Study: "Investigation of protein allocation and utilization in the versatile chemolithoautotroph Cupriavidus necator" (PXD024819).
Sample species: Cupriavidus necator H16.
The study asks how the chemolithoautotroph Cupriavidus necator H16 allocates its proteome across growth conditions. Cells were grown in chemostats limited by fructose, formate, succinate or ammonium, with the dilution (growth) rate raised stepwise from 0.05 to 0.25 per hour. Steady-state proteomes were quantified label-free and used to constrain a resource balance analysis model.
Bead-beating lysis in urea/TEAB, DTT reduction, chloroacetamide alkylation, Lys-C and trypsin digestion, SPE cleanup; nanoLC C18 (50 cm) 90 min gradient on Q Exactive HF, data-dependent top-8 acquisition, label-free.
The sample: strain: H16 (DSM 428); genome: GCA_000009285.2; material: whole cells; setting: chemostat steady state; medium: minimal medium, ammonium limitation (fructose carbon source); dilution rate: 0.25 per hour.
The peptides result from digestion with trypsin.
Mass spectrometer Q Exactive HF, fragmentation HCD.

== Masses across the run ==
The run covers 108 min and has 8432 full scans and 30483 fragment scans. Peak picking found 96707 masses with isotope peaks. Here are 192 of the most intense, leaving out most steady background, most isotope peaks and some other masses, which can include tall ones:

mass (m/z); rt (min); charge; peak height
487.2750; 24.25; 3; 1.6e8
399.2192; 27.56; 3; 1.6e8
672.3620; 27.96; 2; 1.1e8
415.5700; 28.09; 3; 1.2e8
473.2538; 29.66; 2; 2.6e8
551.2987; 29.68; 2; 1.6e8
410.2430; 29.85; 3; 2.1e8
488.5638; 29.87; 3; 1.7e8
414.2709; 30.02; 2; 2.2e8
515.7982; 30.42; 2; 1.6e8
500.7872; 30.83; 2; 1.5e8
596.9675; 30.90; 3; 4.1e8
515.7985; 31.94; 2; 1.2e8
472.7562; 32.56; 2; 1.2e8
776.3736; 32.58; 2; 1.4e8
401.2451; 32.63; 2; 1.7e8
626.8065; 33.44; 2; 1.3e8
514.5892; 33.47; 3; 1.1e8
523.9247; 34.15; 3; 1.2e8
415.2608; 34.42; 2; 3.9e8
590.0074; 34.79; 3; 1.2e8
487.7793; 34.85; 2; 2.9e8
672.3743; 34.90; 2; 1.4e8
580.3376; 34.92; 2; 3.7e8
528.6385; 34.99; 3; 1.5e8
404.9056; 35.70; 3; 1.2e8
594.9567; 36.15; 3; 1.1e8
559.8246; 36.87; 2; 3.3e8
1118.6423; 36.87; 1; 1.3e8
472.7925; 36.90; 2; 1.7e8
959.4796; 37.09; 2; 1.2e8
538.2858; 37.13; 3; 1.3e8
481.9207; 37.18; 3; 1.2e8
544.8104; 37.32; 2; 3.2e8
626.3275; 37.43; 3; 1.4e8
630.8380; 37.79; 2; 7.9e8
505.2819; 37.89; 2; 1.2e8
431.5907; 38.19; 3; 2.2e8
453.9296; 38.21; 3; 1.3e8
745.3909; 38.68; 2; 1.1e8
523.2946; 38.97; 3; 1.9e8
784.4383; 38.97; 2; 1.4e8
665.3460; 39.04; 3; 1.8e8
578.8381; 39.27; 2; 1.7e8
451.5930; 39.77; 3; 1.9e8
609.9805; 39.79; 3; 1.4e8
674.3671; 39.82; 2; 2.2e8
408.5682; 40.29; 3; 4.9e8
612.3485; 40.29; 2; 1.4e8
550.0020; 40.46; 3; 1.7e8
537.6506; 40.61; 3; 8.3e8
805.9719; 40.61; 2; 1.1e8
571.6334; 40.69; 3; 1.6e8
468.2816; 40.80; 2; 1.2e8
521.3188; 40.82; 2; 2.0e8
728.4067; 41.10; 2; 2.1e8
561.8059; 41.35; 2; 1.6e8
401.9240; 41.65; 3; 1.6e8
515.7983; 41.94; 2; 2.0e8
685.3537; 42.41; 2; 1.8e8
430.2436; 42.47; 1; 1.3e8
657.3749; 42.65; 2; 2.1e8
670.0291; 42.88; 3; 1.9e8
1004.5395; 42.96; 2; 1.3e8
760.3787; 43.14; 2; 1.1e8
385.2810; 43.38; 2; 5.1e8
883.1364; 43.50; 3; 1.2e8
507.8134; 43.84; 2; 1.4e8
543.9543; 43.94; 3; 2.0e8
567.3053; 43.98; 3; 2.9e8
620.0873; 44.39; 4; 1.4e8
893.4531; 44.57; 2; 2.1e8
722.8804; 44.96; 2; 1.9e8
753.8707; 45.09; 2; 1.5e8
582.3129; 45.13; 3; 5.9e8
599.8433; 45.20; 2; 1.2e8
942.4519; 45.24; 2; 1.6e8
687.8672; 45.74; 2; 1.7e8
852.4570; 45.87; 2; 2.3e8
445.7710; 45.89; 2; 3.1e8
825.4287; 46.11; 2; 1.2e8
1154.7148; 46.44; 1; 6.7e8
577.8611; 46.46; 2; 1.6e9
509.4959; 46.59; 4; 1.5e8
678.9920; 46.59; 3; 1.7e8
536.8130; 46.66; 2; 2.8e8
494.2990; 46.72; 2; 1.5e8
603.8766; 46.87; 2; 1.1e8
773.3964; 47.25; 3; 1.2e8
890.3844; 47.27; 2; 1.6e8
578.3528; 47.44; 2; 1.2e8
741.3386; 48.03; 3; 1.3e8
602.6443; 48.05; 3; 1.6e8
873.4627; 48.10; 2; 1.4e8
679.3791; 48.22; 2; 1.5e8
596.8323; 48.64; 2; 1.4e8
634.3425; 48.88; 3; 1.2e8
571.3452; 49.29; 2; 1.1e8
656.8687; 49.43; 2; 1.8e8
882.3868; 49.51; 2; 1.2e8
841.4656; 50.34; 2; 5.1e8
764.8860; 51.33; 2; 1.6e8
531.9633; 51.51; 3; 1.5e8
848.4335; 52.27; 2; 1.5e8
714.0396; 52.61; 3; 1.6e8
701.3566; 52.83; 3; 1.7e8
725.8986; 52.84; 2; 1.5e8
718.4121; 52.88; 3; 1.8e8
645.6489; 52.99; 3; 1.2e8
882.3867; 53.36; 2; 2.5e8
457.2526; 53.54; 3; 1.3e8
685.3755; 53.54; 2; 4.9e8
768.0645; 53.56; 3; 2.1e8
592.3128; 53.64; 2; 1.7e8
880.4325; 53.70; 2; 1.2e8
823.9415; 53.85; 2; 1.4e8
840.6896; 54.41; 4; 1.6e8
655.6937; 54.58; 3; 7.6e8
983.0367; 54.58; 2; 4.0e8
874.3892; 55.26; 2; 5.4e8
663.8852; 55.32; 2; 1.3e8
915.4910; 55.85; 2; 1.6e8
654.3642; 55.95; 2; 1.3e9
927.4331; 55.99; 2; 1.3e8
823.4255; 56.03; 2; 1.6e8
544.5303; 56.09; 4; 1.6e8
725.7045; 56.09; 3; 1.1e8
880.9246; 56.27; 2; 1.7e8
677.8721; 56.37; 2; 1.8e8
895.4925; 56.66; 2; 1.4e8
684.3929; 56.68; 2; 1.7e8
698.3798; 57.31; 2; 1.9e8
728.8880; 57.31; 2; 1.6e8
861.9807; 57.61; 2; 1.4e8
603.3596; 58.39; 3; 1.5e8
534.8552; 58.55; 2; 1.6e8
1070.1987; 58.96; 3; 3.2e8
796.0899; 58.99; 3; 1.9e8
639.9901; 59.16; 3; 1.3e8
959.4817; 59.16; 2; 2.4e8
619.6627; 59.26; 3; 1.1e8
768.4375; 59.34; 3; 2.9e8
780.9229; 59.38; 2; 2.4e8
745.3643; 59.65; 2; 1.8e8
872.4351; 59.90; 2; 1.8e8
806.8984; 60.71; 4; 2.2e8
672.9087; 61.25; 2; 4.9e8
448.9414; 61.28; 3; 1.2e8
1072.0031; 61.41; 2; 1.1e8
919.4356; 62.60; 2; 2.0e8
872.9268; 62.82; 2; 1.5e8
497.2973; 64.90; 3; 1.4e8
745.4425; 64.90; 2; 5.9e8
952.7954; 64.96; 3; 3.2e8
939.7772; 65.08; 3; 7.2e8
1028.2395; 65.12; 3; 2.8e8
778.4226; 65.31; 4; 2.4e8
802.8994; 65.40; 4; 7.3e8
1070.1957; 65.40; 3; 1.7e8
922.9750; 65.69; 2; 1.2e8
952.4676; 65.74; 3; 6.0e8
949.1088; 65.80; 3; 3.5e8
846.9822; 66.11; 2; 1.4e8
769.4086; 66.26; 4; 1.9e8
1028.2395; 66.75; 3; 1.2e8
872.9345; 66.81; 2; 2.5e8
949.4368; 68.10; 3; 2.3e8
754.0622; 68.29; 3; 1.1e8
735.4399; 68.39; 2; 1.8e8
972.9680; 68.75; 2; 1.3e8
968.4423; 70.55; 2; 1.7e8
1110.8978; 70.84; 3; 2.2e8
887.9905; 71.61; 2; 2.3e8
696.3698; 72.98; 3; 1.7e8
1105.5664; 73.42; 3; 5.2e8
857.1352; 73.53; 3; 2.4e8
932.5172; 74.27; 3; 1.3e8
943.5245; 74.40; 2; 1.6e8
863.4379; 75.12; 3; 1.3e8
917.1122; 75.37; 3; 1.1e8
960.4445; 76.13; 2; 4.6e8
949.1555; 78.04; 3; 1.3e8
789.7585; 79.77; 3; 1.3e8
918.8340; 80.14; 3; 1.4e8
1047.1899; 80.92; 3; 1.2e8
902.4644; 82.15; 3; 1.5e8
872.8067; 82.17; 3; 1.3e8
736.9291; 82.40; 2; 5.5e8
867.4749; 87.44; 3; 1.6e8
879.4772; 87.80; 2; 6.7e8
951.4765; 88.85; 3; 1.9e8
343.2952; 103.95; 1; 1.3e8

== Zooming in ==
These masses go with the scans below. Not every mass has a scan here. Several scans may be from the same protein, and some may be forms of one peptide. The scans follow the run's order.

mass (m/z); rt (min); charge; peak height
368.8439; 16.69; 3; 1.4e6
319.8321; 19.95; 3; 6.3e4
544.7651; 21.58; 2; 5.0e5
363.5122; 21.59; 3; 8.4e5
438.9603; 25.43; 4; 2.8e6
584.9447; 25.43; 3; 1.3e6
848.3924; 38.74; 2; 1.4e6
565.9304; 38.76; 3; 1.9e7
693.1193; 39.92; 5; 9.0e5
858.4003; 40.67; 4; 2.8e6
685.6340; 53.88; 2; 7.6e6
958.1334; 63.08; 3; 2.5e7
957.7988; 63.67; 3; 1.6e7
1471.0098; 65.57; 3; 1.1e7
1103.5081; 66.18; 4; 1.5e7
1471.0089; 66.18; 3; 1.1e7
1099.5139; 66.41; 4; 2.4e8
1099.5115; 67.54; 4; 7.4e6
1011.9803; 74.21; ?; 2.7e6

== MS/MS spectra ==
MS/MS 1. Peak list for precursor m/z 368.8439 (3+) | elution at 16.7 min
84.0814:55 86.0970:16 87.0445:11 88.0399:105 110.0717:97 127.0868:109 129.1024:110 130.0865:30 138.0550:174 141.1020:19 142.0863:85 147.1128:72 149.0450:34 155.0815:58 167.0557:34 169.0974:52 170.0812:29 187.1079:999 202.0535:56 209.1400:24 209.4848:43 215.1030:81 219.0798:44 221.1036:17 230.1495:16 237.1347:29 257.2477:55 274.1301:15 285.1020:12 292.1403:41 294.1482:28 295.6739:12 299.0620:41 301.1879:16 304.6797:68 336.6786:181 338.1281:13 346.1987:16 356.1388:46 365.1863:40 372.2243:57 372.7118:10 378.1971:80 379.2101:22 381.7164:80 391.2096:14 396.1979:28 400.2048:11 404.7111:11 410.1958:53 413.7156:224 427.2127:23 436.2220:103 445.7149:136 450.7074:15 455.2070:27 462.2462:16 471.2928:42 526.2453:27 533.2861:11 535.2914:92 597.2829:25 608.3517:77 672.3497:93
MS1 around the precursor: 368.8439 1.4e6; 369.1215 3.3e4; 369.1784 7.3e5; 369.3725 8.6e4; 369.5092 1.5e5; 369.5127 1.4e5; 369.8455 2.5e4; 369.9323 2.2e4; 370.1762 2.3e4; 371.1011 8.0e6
Best candidate: MAHSVADVM(+15.99)K (0.40); alternatively M(+15.99)AHSVADVMK (0.20)
Assignments, taking the likeliest candidate: 84.0814: imm K-17, 88.0399: imm D, 110.0717: imm H, 129.1024: y1-18, 130.0865: y1-17, 147.1128: y1, 230.1495: y2-64, 294.1482: y2, 526.2453: b5, 597.2829: b6

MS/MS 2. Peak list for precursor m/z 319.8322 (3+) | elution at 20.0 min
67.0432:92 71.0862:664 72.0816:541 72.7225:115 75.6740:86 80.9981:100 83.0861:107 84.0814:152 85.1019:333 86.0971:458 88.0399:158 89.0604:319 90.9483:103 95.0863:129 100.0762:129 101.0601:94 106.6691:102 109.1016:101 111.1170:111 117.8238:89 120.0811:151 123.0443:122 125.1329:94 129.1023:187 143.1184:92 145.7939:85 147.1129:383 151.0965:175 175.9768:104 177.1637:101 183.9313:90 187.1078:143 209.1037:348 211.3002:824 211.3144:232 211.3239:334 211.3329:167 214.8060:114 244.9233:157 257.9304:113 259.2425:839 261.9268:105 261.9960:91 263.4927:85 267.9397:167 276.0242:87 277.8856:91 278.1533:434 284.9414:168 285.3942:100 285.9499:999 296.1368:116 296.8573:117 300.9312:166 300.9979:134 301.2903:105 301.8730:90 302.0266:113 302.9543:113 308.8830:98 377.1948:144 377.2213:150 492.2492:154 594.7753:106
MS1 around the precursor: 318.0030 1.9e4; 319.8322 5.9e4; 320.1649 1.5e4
Best candidate: AHSVADVMK (0.99)
Assignments: 72.0816: imm V, 84.0814: imm K-17, 88.0399: imm D, 129.1023: y1-18, 147.1129: y1, 209.1037: b2, 278.1533: y2, 296.1368: b3, 377.1948: b4-18, 377.2213: y3, 492.2492: y4

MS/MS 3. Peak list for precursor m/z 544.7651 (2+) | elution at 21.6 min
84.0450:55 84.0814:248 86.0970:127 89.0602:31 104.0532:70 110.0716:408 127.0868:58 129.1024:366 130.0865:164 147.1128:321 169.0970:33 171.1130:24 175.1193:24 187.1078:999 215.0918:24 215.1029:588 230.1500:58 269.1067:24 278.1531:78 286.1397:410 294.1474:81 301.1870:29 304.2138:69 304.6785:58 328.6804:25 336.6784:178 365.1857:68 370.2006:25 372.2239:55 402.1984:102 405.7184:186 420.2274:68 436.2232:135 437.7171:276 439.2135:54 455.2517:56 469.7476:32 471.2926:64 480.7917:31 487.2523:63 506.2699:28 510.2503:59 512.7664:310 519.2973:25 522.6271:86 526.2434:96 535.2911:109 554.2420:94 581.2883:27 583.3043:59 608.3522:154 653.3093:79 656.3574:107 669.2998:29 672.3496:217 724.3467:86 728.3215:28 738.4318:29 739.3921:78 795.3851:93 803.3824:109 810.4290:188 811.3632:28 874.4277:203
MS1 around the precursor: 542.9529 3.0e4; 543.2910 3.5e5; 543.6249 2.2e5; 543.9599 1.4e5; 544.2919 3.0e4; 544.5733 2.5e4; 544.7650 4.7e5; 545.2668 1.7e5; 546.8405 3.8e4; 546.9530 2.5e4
Best candidate: DVAMHVAAM(+15.99)K (0.90)
Assignments: 84.0814: imm K-17, 104.0532: imm M, 110.0716: imm H, 129.1024: y1-18, 130.0865: y1-17, 147.1128: y1, 171.1130: int. VA, 187.1078: a2, 215.1029: b2, 230.1500: y2-64, 269.1067: int. MH, 286.1397: b3, 294.1474: y2, 301.1870: y3-64, 304.6785: y6-64^2+, 336.6784: y6^2+, 365.1857: y3, 370.2006: y7-64^2+, 372.2239: y4-64, 402.1984: y7^2+, 405.7184: y8-64^2+, 436.2232: y4, 437.7171: y8^2+, 439.2135: int. VAMH, 455.2517: y9-64^2+, 471.2926: y5-64, 487.2523: y9^2+, 512.7664: parent-64^2+, 526.2434: a5, 535.2911: y5, 554.2420: b5, 608.3522: y6-64, 653.3093: b6, 672.3496: y6, 724.3467: b7, 739.3921: y7-64, 795.3851: b8, 810.4290: y8-64, 874.4277: y8

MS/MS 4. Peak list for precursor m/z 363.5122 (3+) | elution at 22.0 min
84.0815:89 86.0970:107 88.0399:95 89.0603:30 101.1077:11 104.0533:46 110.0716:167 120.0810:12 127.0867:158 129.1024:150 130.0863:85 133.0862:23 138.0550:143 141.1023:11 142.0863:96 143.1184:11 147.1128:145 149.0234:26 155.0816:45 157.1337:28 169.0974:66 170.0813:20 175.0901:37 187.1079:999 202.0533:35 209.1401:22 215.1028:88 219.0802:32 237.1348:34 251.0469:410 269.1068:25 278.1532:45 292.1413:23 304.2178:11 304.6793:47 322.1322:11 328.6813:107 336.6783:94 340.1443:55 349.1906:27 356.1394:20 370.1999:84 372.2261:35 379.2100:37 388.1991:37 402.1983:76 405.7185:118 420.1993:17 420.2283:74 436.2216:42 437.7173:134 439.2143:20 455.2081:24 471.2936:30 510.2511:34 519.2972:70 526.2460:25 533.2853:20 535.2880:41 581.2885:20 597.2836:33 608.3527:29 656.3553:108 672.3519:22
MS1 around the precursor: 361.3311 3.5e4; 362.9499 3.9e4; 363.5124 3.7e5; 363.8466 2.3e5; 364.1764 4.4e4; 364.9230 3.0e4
Same neutral mass as scan 3, at another charge and at about the same time. A modification may sit on another residue here, which would move the fragments between the two sites. Shared peaks include that scan's b2, y1, y7^2+ and y8^2+.
Best candidate: DVAM(+15.99)HVAAMK (0.90)
Assignments: 84.0815: imm K-17, 88.0399: a1, 101.1077: imm K, 104.0533: imm M, 110.0716: imm H, 129.1024: y1-18, 130.0863: y1-17, 147.1128: y1, 187.1079: a2, 209.1401: int. HV-28, 215.1028: b2, 219.0802: int. AM(+15.99), 237.1348: int. HV, 278.1532: y2, 328.6813: y6^2+, 349.1906: y3, 356.1394: int. AM(+15.99)H, 370.1999: y7-64^2+, 379.2100: int. HVAA, 402.1983: y7^2+, 405.7185: y8-64^2+, 420.2283: y4, 437.7173: y8^2+, 455.2081: int. VAM(+15.99)H, 519.2972: y5, 656.3553: y6

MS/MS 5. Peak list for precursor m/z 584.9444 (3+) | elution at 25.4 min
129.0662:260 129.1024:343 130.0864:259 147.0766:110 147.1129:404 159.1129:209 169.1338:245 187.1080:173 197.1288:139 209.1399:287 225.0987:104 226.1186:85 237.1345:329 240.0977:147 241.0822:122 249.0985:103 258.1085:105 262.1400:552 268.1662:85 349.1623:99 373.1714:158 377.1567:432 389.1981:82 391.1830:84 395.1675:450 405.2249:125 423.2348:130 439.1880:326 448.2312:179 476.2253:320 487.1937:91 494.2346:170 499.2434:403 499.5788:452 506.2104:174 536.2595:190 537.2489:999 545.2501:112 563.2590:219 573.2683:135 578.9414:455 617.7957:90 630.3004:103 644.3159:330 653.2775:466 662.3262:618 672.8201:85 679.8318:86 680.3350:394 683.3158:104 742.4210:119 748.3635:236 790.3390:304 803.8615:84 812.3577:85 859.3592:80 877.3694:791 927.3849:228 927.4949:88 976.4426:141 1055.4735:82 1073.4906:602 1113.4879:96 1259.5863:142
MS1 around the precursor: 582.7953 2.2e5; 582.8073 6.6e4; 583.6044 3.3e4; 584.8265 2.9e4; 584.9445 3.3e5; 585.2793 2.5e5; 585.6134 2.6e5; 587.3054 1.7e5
Best candidate: EQHVSVPVSHFDEDK (0.99)
Assignments: 129.1024: y1-18, 130.0864: y1-17, 147.1129: y1, 159.1129: int. VS-28, 169.1338: int. VP-28, 187.1080: int. VS, 197.1288: int. VP, 209.1399: int. HV-28, 225.0987: int. SH, 237.1345: int. HV, 240.0977: b2-18, 241.0822: b2-17, 258.1085: b2, 262.1400: y2, 373.1714: y3-18, 377.1567: b3-18, 389.1981: b7^2+, 391.1830: y3, 395.1675: b3, 423.2348: int. HVSV, 439.1880: y7^2+, 476.2253: b4-18, 487.1937: int. SHFD, 494.2346: b4, 499.2434: y13^3+, 499.5788: y13^3+ iso1, 506.2104: y4, 537.2489: y9^2+, 563.2590: b5-18, 578.9414: parent-18^3+, 630.3004: y11^2+, 653.2775: y5, 662.3262: b6-18, 672.8201: b12-18^2+, 679.8318: y12^2+, 680.3350: b6, 683.3158: int. PVSHFD, 748.3635: y13^2+, 790.3390: y6, 803.8615: b14^2+, 859.3592: y7-18, 877.3694: y7, 976.4426: y8, 1055.4735: y9-18, 1073.4906: y9, 1259.5863: y11

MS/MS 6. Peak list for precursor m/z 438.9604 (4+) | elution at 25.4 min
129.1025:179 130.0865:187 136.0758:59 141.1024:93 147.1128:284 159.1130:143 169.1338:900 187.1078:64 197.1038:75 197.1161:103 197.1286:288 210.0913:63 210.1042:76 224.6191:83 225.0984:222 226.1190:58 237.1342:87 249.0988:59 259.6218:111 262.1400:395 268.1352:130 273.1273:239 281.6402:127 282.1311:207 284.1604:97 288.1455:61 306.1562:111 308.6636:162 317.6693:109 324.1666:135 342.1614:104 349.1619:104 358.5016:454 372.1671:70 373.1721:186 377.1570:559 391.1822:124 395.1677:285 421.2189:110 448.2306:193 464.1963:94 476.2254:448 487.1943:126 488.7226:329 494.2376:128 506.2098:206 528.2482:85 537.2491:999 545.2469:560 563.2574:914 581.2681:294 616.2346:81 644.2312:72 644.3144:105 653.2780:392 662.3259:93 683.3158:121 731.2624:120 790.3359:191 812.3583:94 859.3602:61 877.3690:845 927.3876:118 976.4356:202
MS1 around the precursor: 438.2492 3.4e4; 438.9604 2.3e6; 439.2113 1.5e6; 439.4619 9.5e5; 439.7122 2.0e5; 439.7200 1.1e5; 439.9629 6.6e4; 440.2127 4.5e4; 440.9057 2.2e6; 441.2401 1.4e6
Same neutral mass as scan 5, in a different charge state and at about the same time. Shared peaks include scan 5's y2, y3, y4, y5, y6, y7, y8 and y9^2+.
Best candidate: EQHVSVPVSHFDEDK (0.99)
Assignments: 129.1025: y1-18, 130.0865: y1-17, 147.1128: y1, 159.1130: int. VS-28, 169.1338: int. VP-28, 187.1078: int. VS, 197.1038: int. SH-28, 197.1286: int. VP, 225.0984: int. SH, 237.1342: int. HV, 262.1400: y2, 282.1311: b5-18^2+, 284.1604: int. SVP, 306.1562: int. HVS-18, 324.1666: int. HVS, 358.5016: y9^3+, 372.1671: int. SHF, 373.1721: y3-18, 377.1570: b3-18, 391.1822: y3, 395.1677: b3, 421.2189: int. PVSH, 476.2254: b4-18, 487.1943: int. SHFD, 488.7226: y8^2+, 494.2376: b4, 506.2098: y4, 528.2482: y9-18^2+, 537.2491: y9^2+, 563.2574: b5-18, 581.2681: b5, 653.2780: y5, 662.3259: b6-18, 683.3158: int. PVSHFD, 790.3359: y6, 859.3602: y7-18, 877.3690: y7, 976.4356: y8

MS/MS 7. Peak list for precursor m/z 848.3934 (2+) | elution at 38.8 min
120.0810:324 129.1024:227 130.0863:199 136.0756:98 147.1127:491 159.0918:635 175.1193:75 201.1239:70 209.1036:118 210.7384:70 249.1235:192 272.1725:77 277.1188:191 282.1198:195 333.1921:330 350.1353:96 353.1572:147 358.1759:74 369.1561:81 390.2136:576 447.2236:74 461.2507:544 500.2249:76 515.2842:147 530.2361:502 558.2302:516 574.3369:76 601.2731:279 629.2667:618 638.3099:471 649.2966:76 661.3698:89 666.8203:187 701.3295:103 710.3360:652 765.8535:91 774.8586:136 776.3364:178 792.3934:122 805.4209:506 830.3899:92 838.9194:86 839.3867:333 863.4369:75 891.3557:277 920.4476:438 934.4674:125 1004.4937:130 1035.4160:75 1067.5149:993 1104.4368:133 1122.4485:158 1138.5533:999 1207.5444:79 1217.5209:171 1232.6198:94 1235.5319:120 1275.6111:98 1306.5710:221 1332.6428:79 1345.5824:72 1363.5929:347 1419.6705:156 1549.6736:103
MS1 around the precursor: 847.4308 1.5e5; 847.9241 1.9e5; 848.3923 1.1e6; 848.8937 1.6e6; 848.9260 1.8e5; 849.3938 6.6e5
Best candidate: FESGHAFDGSSIAGWK (0.99)
Assignments: 120.0810: imm F, 129.1024: y1-18, 130.0863: y1-17, 147.1127: y1, 159.0918: imm W, 201.1239: int. SI, 209.1036: int. HA, 249.1235: a2, 277.1188: b2, 282.1198: int. SGH, 333.1921: y2, 353.1572: int. SGHA, 390.2136: y3, 461.2507: y4, 530.2361: a5, 558.2302: b5, 574.3369: y5, 601.2731: a6, 629.2667: b6, 638.3099: y12^2+, 661.3698: y6, 666.8203: y13^2+, 701.3295: y14-18^2+, 710.3360: y14^2+, 765.8535: y15-18^2+, 774.8586: y15^2+, 776.3364: b7, 805.4209: y8, 839.3867: parent-18^2+, 891.3557: b8, 920.4476: y9, 1035.4160: b10, 1067.5149: y10, 1104.4368: b11-18, 1122.4485: b11, 1138.5533: y11, 1207.5444: a12, 1217.5209: b12-18, 1235.5319: b12, 1275.6111: y12, 1306.5710: b13, 1332.6428: y13, 1345.5824: b14-18, 1363.5929: b14, 1419.6705: y14, 1549.6736: b15

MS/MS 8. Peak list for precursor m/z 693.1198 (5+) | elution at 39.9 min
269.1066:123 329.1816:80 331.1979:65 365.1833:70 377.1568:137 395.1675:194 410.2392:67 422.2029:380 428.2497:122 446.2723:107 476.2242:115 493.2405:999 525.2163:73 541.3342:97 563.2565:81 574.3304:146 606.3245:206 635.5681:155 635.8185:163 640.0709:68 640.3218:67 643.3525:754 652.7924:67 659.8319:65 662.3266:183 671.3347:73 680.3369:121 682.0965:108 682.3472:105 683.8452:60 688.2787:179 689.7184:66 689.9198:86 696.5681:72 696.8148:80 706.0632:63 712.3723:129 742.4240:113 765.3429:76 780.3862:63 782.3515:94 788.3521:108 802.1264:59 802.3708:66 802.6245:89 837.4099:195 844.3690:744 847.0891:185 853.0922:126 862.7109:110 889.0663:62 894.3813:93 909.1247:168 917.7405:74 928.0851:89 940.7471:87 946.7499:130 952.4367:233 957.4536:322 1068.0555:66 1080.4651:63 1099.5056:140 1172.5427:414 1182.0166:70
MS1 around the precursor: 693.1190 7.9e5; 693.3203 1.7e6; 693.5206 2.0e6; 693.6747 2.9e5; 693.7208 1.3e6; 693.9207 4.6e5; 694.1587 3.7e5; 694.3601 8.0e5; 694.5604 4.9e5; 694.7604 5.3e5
Best candidate: EQHVSVPVSHFDEDKFESGHAFDGSSIAGW(+31.99)K (0.40)
Assignments: 329.1816: int. SIAG, 365.1833: y2, 377.1568: b3-18, 395.1675: b3, 422.2029: y3, 476.2242: b4-18, 493.2405: y4, 563.2565: b5-18, 606.3245: y5, 662.3266: b6-18, 680.3369: b6, 689.7184: parent-17^5+, 689.9198: parent-17^5+ iso1, 780.3862: y7, 837.4099: y8, 862.7109: y23^3+, 928.0851: y25^3+, 952.4367: y9, 1099.5056: y10

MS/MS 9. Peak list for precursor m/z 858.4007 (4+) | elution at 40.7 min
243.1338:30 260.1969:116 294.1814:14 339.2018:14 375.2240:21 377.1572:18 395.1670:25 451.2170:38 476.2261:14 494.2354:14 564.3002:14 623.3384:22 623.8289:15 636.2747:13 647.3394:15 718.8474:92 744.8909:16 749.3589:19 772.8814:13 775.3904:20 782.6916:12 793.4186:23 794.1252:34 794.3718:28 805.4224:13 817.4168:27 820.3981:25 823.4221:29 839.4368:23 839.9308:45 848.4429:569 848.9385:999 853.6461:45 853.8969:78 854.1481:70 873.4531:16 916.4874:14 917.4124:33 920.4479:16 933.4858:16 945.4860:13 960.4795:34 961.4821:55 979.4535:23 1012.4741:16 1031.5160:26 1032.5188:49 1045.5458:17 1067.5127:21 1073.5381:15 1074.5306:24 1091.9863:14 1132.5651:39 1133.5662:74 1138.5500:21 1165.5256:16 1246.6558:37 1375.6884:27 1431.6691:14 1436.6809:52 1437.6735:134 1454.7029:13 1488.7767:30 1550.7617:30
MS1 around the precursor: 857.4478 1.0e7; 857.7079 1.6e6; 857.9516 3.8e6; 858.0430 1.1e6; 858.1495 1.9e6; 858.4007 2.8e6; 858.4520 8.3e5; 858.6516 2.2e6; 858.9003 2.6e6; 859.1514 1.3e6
Best candidate: EQHVSVPVSHFDEDKFESGHAFDGSSIAGWK via the M+1 peak (0.90)
Assignments: 377.1572: b3-18, 395.1670: b3, 476.2261: b4-18, 494.2354: b4, 805.4224: y8, 853.6461: parent-18^4+, 853.8969: parent-17^4+, 854.1481: parent-17^4+ iso1, 917.4124: y25^3+, 920.4479: y9, 945.4860: b9-18, 979.4535: y27^3+, 1012.4741: y28^3+, 1067.5127: y10, 1091.9863: y20^2+, 1138.5500: y11, 1165.5256: y21^2+

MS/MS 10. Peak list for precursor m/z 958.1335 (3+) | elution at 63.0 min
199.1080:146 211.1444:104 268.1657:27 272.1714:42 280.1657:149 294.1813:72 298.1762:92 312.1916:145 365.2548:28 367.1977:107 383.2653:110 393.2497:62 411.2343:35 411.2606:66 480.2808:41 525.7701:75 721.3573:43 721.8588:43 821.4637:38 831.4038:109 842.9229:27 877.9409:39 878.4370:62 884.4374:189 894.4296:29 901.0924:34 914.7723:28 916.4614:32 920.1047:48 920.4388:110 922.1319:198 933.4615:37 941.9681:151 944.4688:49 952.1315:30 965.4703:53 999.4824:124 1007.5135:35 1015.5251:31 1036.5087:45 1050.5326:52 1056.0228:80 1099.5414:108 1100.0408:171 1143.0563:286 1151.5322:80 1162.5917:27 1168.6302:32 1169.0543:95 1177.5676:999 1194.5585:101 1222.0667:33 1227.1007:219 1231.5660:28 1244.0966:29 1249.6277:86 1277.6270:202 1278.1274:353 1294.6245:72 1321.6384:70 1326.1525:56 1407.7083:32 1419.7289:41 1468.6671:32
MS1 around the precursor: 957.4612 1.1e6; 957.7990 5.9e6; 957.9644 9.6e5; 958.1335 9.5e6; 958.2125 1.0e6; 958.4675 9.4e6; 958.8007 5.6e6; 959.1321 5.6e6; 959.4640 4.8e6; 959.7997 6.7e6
Best candidate: IPTVC(+57.02)SSLDQSLEYLDNDREFLTR via the M+1 peak (0.85)
Assignments: 211.1444: b2, 294.1813: b3-18, 312.1916: b3, 383.2653: a4, 393.2497: b4-18, 411.2343: y6^2+, 411.2606: b4, 525.7701: y8^2+, 721.3573: y11^2+, 721.8588: y11^2+ iso1, 821.4637: y6, 920.1047: y23^3+, 920.4388: y23^3+ iso1, 952.1315: parent-17^3+, 1050.5326: y8, 1222.0667: y20-18^2+

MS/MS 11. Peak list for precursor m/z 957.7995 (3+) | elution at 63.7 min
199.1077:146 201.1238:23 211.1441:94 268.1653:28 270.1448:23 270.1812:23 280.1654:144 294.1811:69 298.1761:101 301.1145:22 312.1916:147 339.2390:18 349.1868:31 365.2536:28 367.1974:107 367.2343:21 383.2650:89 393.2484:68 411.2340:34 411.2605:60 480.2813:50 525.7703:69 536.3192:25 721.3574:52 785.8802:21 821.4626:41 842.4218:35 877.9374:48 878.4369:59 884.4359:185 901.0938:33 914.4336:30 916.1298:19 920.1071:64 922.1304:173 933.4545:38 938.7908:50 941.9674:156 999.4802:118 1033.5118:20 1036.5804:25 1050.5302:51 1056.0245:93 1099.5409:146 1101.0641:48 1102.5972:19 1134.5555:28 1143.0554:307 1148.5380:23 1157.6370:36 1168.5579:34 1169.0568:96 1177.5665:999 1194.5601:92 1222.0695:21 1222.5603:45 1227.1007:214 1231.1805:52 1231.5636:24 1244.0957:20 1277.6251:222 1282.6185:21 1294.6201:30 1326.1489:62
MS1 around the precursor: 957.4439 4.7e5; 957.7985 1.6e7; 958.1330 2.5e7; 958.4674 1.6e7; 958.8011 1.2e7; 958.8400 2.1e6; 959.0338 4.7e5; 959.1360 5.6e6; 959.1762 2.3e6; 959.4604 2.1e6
Best candidate: IPTVC(+57.02)SSLDQSLEYLDNDREFLTR (0.90)
Assignments: 211.1441: b2, 294.1811: b3-18, 312.1916: b3, 383.2650: a4, 393.2484: b4-18, 411.2340: y6^2+, 411.2605: b4, 525.7703: y8^2+, 536.3192: y4, 721.3574: y11^2+, 785.8802: y12^2+, 821.4626: y6, 842.4218: y13^2+, 920.1071: y23^3+, 1033.5118: y8-17, 1050.5302: y8, 1148.5380: y9-17, 1222.0695: y20-18^2+, 1222.5603: y20-17^2+

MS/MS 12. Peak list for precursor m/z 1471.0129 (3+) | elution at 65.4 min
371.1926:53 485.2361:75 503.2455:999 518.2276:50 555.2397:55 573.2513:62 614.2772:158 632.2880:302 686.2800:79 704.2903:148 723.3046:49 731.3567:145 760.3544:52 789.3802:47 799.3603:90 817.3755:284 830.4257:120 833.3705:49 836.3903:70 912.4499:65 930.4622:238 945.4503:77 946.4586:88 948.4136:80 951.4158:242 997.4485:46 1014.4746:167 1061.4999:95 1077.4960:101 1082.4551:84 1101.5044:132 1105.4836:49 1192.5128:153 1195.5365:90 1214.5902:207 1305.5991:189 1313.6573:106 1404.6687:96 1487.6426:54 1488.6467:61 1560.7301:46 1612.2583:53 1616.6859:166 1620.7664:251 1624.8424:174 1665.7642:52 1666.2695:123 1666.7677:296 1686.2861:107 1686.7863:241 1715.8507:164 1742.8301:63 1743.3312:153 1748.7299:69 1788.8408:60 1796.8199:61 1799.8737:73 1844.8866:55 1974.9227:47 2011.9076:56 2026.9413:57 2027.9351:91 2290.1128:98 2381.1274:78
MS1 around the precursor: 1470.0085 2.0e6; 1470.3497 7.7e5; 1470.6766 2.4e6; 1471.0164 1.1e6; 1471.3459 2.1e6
Best candidate: GIEASDMLLM(+15.99)P(+15.99)DPNTANVDPFYEEPTLVLTC(+57.02)DVVEPSDGK (0.25); alternatively GIEASDMLLM(+15.99)PDP(+15.99)NTANVDPFYEEPTLVLTC(+57.02)DVVEPSDGK (0.25); alternatively GIEASDMLLM(+15.99)PDPNTANVDPFYEEP(+15.99)TLVLTC(+57.02)DVVEPSDGK (0.20); alternatively GIEASDMLLM(+15.99)PDPNTANVDP(+15.99)FYEEPTLVLTC(+57.02)DVVEPSDGK (0.20)
Assignments, taking the likeliest candidate: 371.1926: b4, 485.2361: y5-18, 503.2455: y5, 555.2397: b6-18, 573.2513: b6, 614.2772: y6-18, 632.2880: y6, 686.2800: b7-18, 704.2903: b7, 731.3567: y7, 789.3802: a8, 799.3603: b8-18, 817.3755: b8, 830.4257: y8, 912.4499: b9-18, 930.4622: b9, 945.4503: y9, 946.4586: y9 iso1, 1077.4960: b10, 1105.4836: y10, 2011.9076: y36-18^2+

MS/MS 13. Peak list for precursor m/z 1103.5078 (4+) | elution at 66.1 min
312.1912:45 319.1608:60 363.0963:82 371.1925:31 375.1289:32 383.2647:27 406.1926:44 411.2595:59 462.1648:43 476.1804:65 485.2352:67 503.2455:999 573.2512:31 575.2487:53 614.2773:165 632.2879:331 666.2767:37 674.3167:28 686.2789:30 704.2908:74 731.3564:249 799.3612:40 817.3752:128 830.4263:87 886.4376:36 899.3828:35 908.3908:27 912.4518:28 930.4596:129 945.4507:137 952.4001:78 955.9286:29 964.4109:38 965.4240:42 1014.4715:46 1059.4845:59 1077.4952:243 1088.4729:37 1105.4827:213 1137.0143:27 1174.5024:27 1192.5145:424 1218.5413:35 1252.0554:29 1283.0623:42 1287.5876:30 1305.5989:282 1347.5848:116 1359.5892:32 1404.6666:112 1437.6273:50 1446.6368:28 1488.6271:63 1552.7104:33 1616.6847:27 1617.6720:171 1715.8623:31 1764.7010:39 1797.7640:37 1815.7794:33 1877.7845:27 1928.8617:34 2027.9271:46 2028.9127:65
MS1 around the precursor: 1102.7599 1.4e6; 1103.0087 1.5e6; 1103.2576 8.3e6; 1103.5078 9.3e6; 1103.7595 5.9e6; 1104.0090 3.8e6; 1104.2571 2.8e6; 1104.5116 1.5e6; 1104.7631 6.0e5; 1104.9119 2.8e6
Best candidate: GIEASDMLLM(+15.99)P(+15.99)DPNTANVDPFYEEPTLVLTC(+57.02)DVVEPSDGK (0.25); alternatively GIEASDMLLM(+15.99)PDP(+15.99)NTANVDPFYEEPTLVLTC(+57.02)DVVEPSDGK (0.25); alternatively GIEASDMLLM(+15.99)PDPNTANVDP(+15.99)FYEEPTLVLTC(+57.02)DVVEPSDGK (0.20); alternatively GIEASDMLLM(+15.99)PDPNTANVDPFYEEP(+15.99)TLVLTC(+57.02)DVVEPSDGK (0.20)
Assignments, taking the likeliest candidate: 312.1912: int. PTL, 319.1608: y3, 371.1925: b4, 406.1926: y4, 411.2595: int. PTLV, 476.1804: int. TC(+57.02)DV, 485.2352: y5-18, 503.2455: y5, 573.2512: b6, 614.2773: y6-18, 632.2879: y6, 666.2767: int. PFYEE, 686.2789: b7-18, 704.2908: b7, 731.3564: y7, 799.3612: b8-18, 817.3752: b8, 830.4263: y8, 912.4518: b9-18, 930.4596: b9, 945.4507: y9, 1059.4845: b10-18, 1077.4952: b10, 1105.4827: y10

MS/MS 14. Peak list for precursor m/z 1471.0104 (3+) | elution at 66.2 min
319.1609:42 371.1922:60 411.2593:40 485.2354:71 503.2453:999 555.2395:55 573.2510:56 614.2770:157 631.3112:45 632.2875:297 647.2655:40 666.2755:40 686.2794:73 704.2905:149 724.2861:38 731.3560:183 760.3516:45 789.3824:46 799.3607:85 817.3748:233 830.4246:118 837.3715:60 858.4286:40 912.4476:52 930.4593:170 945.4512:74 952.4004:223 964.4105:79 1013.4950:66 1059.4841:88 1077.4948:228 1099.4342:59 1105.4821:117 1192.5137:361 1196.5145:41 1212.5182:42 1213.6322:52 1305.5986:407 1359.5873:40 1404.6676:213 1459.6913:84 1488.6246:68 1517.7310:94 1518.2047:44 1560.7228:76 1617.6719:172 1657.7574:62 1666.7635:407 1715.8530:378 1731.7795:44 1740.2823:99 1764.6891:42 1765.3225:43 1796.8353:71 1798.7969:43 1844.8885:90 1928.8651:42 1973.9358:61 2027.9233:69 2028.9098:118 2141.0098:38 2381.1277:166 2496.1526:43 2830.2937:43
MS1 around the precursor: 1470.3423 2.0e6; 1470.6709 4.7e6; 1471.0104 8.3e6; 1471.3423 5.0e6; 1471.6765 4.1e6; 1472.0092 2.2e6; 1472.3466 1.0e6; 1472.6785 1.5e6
Best candidate: GIEASDMLLM(+15.99)P(+15.99)DPNTANVDPFYEEPTLVLTC(+57.02)DVVEPSDGK (0.25); alternatively GIEASDMLLM(+15.99)PDP(+15.99)NTANVDPFYEEPTLVLTC(+57.02)DVVEPSDGK (0.25); alternatively GIEASDMLLM(+15.99)PDPNTANVDPFYEEP(+15.99)TLVLTC(+57.02)DVVEPSDGK (0.20); alternatively GIEASDMLLM(+15.99)PDPNTANVDP(+15.99)FYEEPTLVLTC(+57.02)DVVEPSDGK (0.20)
Assignments, taking the likeliest candidate: 319.1609: y3, 371.1922: b4, 411.2593: int. PTLV, 485.2354: y5-18, 503.2453: y5, 555.2395: b6-18, 573.2510: b6, 614.2770: y6-18, 632.2875: y6, 666.2755: int. PFYEE, 686.2794: b7-18, 704.2905: b7, 731.3560: y7, 789.3824: a8, 799.3607: b8-18, 817.3748: b8, 830.4246: y8, 912.4476: b9-18, 930.4593: b9, 945.4512: y9, 1013.4950: b10-64, 1059.4841: b10-18, 1077.4948: b10, 1105.4821: y10

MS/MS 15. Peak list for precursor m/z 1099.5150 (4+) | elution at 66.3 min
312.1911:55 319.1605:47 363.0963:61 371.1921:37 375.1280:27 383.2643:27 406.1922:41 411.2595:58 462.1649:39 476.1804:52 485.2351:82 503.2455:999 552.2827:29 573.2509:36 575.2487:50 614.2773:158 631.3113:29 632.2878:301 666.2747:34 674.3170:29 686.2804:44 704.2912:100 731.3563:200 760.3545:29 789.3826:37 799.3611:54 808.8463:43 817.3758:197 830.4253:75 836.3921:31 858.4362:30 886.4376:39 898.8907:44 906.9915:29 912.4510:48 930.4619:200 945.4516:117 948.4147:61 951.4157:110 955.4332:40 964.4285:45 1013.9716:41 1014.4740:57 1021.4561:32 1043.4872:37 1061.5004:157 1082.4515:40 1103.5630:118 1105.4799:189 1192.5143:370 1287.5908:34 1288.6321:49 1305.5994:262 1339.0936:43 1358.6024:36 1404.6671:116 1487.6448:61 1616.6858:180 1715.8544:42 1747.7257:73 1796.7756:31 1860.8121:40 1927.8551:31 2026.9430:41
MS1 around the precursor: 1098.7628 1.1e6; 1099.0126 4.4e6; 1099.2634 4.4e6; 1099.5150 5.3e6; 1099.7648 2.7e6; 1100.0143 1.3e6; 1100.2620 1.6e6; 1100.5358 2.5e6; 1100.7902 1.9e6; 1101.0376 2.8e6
Best candidate: GIEASDMLLM(+15.99)PDPNTANVDPFYEEPTLVLTC(+57.02)DVVEPSDGK (0.55); alternatively GIEASDMLLMP(+15.99)DPNTANVDPFYEEPTLVLTC(+57.02)DVVEPSDGK (0.05); alternatively GIEASDMLLMPDP(+15.99)NTANVDPFYEEPTLVLTC(+57.02)DVVEPSDGK (0.05); alternatively GIEASDMLLMPDPNTANVDP(+15.99)FYEEPTLVLTC(+57.02)DVVEPSDGK (0.05)
Assignments, taking the likeliest candidate: 312.1911: int. PTL, 319.1605: y3, 371.1921: b4, 406.1922: y4, 411.2595: int. PTLV, 476.1804: int. TC(+57.02)DV, 485.2351: y5-18, 503.2455: y5, 573.2509: b6, 614.2773: y6-18, 632.2878: y6, 666.2747: int. PFYEE, 686.2804: b7-18, 704.2912: b7, 731.3563: y7, 789.3826: a8, 799.3611: b8-18, 817.3758: b8, 830.4253: y8, 912.4510: b9-18, 930.4619: b9, 945.4516: y9, 1105.4799: y10

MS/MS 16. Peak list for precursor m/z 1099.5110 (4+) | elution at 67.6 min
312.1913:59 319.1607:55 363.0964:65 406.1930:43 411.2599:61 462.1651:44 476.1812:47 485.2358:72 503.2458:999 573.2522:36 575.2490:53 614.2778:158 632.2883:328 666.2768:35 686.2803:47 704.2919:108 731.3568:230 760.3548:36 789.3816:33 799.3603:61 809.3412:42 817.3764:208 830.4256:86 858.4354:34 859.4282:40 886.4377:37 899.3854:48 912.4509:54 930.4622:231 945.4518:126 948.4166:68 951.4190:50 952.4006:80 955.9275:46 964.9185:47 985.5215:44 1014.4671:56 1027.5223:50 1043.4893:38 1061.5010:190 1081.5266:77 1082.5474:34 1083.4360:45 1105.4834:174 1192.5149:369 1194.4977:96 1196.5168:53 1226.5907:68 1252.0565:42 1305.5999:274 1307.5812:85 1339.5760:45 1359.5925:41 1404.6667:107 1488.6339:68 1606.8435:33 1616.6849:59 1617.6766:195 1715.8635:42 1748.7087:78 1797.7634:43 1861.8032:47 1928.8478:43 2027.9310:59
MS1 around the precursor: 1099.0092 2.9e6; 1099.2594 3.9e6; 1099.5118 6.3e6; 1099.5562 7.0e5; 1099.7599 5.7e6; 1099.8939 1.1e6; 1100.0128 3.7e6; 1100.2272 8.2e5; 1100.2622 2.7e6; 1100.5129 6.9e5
Best candidate: GIEASDMLLM(+15.99)PDPNTANVDPFYEEPTLVLTC(+57.02)DVVEPSDGK (0.60); alternatively GIEASDMLLMP(+15.99)DPNTANVDPFYEEPTLVLTC(+57.02)DVVEPSDGK (0.05); alternatively GIEASDMLLMPDP(+15.99)NTANVDPFYEEPTLVLTC(+57.02)DVVEPSDGK (0.05); alternatively GIEASDMLLMPDPNTANVDP(+15.99)FYEEPTLVLTC(+57.02)DVVEPSDGK (0.05)
Assignments, taking the likeliest candidate: 312.1913: int. PTL, 319.1607: y3, 406.1930: y4, 411.2599: int. PTLV, 476.1812: int. TC(+57.02)DV, 485.2358: y5-18, 503.2458: y5, 573.2522: b6, 614.2778: y6-18, 632.2883: y6, 666.2768: int. PFYEE, 686.2803: b7-18, 704.2919: b7, 731.3568: y7, 789.3816: a8, 799.3603: b8-18, 817.3764: b8, 830.4256: y8, 912.4509: b9-18, 930.4622: b9, 945.4518: y9, 1105.4834: y10

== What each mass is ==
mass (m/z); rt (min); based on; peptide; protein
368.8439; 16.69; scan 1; MAHSVADVM(+15.99)K (only a guess); glnA1, if the peptide is right
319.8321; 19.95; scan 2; AHSVADVMK; glnA1
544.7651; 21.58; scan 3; DVAMHVAAM(+15.99)K; tsf
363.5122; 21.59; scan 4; DVAM(+15.99)HVAAMK; tsf
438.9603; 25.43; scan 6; EQHVSVPVSHFDEDK; glnA1
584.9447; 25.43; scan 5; EQHVSVPVSHFDEDK; glnA1
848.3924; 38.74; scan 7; FESGHAFDGSSIAGWK; glnA1
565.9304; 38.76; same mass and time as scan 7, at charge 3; FESGHAFDGSSIAGWK; glnA1
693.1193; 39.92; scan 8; EQHVSVPVSHFDEDKFESGHAFDGSSIAGW(+31.99)K (only a guess); glnA1, if the peptide is right
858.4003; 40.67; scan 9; EQHVSVPVSHFDEDKFESGHAFDGSSIAGWK via the M+1 peak; glnA1
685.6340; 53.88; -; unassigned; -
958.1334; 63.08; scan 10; IPTVC(+57.02)SSLDQSLEYLDNDREFLTR via the M+1 peak; a variant or close relative of glnA1
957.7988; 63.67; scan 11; IPTVC(+57.02)SSLDQSLEYLDNDREFLTR; a variant or close relative of glnA1
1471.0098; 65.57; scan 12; GIEASDMLLM(+15.99)P(+15.99)DPNTANVDPFYEEPTLVLTC(+57.02)DVVEPSDGK (site uncertain); a variant or close relative of glnA1
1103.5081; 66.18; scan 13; GIEASDMLLM(+15.99)P(+15.99)DPNTANVDPFYEEPTLVLTC(+57.02)DVVEPSDGK (site uncertain); a variant or close relative of glnA1
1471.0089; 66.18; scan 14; GIEASDMLLM(+15.99)P(+15.99)DPNTANVDPFYEEPTLVLTC(+57.02)DVVEPSDGK (site uncertain); a variant or close relative of glnA1
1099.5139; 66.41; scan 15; GIEASDMLLM(+15.99)PDPNTANVDPFYEEPTLVLTC(+57.02)DVVEPSDGK (uncertain); a variant or close relative of glnA1, if the peptide is right
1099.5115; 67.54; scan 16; GIEASDMLLM(+15.99)PDPNTANVDPFYEEPTLVLTC(+57.02)DVVEPSDGK (uncertain); a variant or close relative of glnA1, if the peptide is right
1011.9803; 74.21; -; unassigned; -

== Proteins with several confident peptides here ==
- Scans 2, 5, 6, 7, 9, 10, 11, 12, 13 and 14: 6 peptides of Glutamine synthetase (glnA1, Q0K990) or of its close relatives. Scans 1, 8, 15 and 16 may belong here too.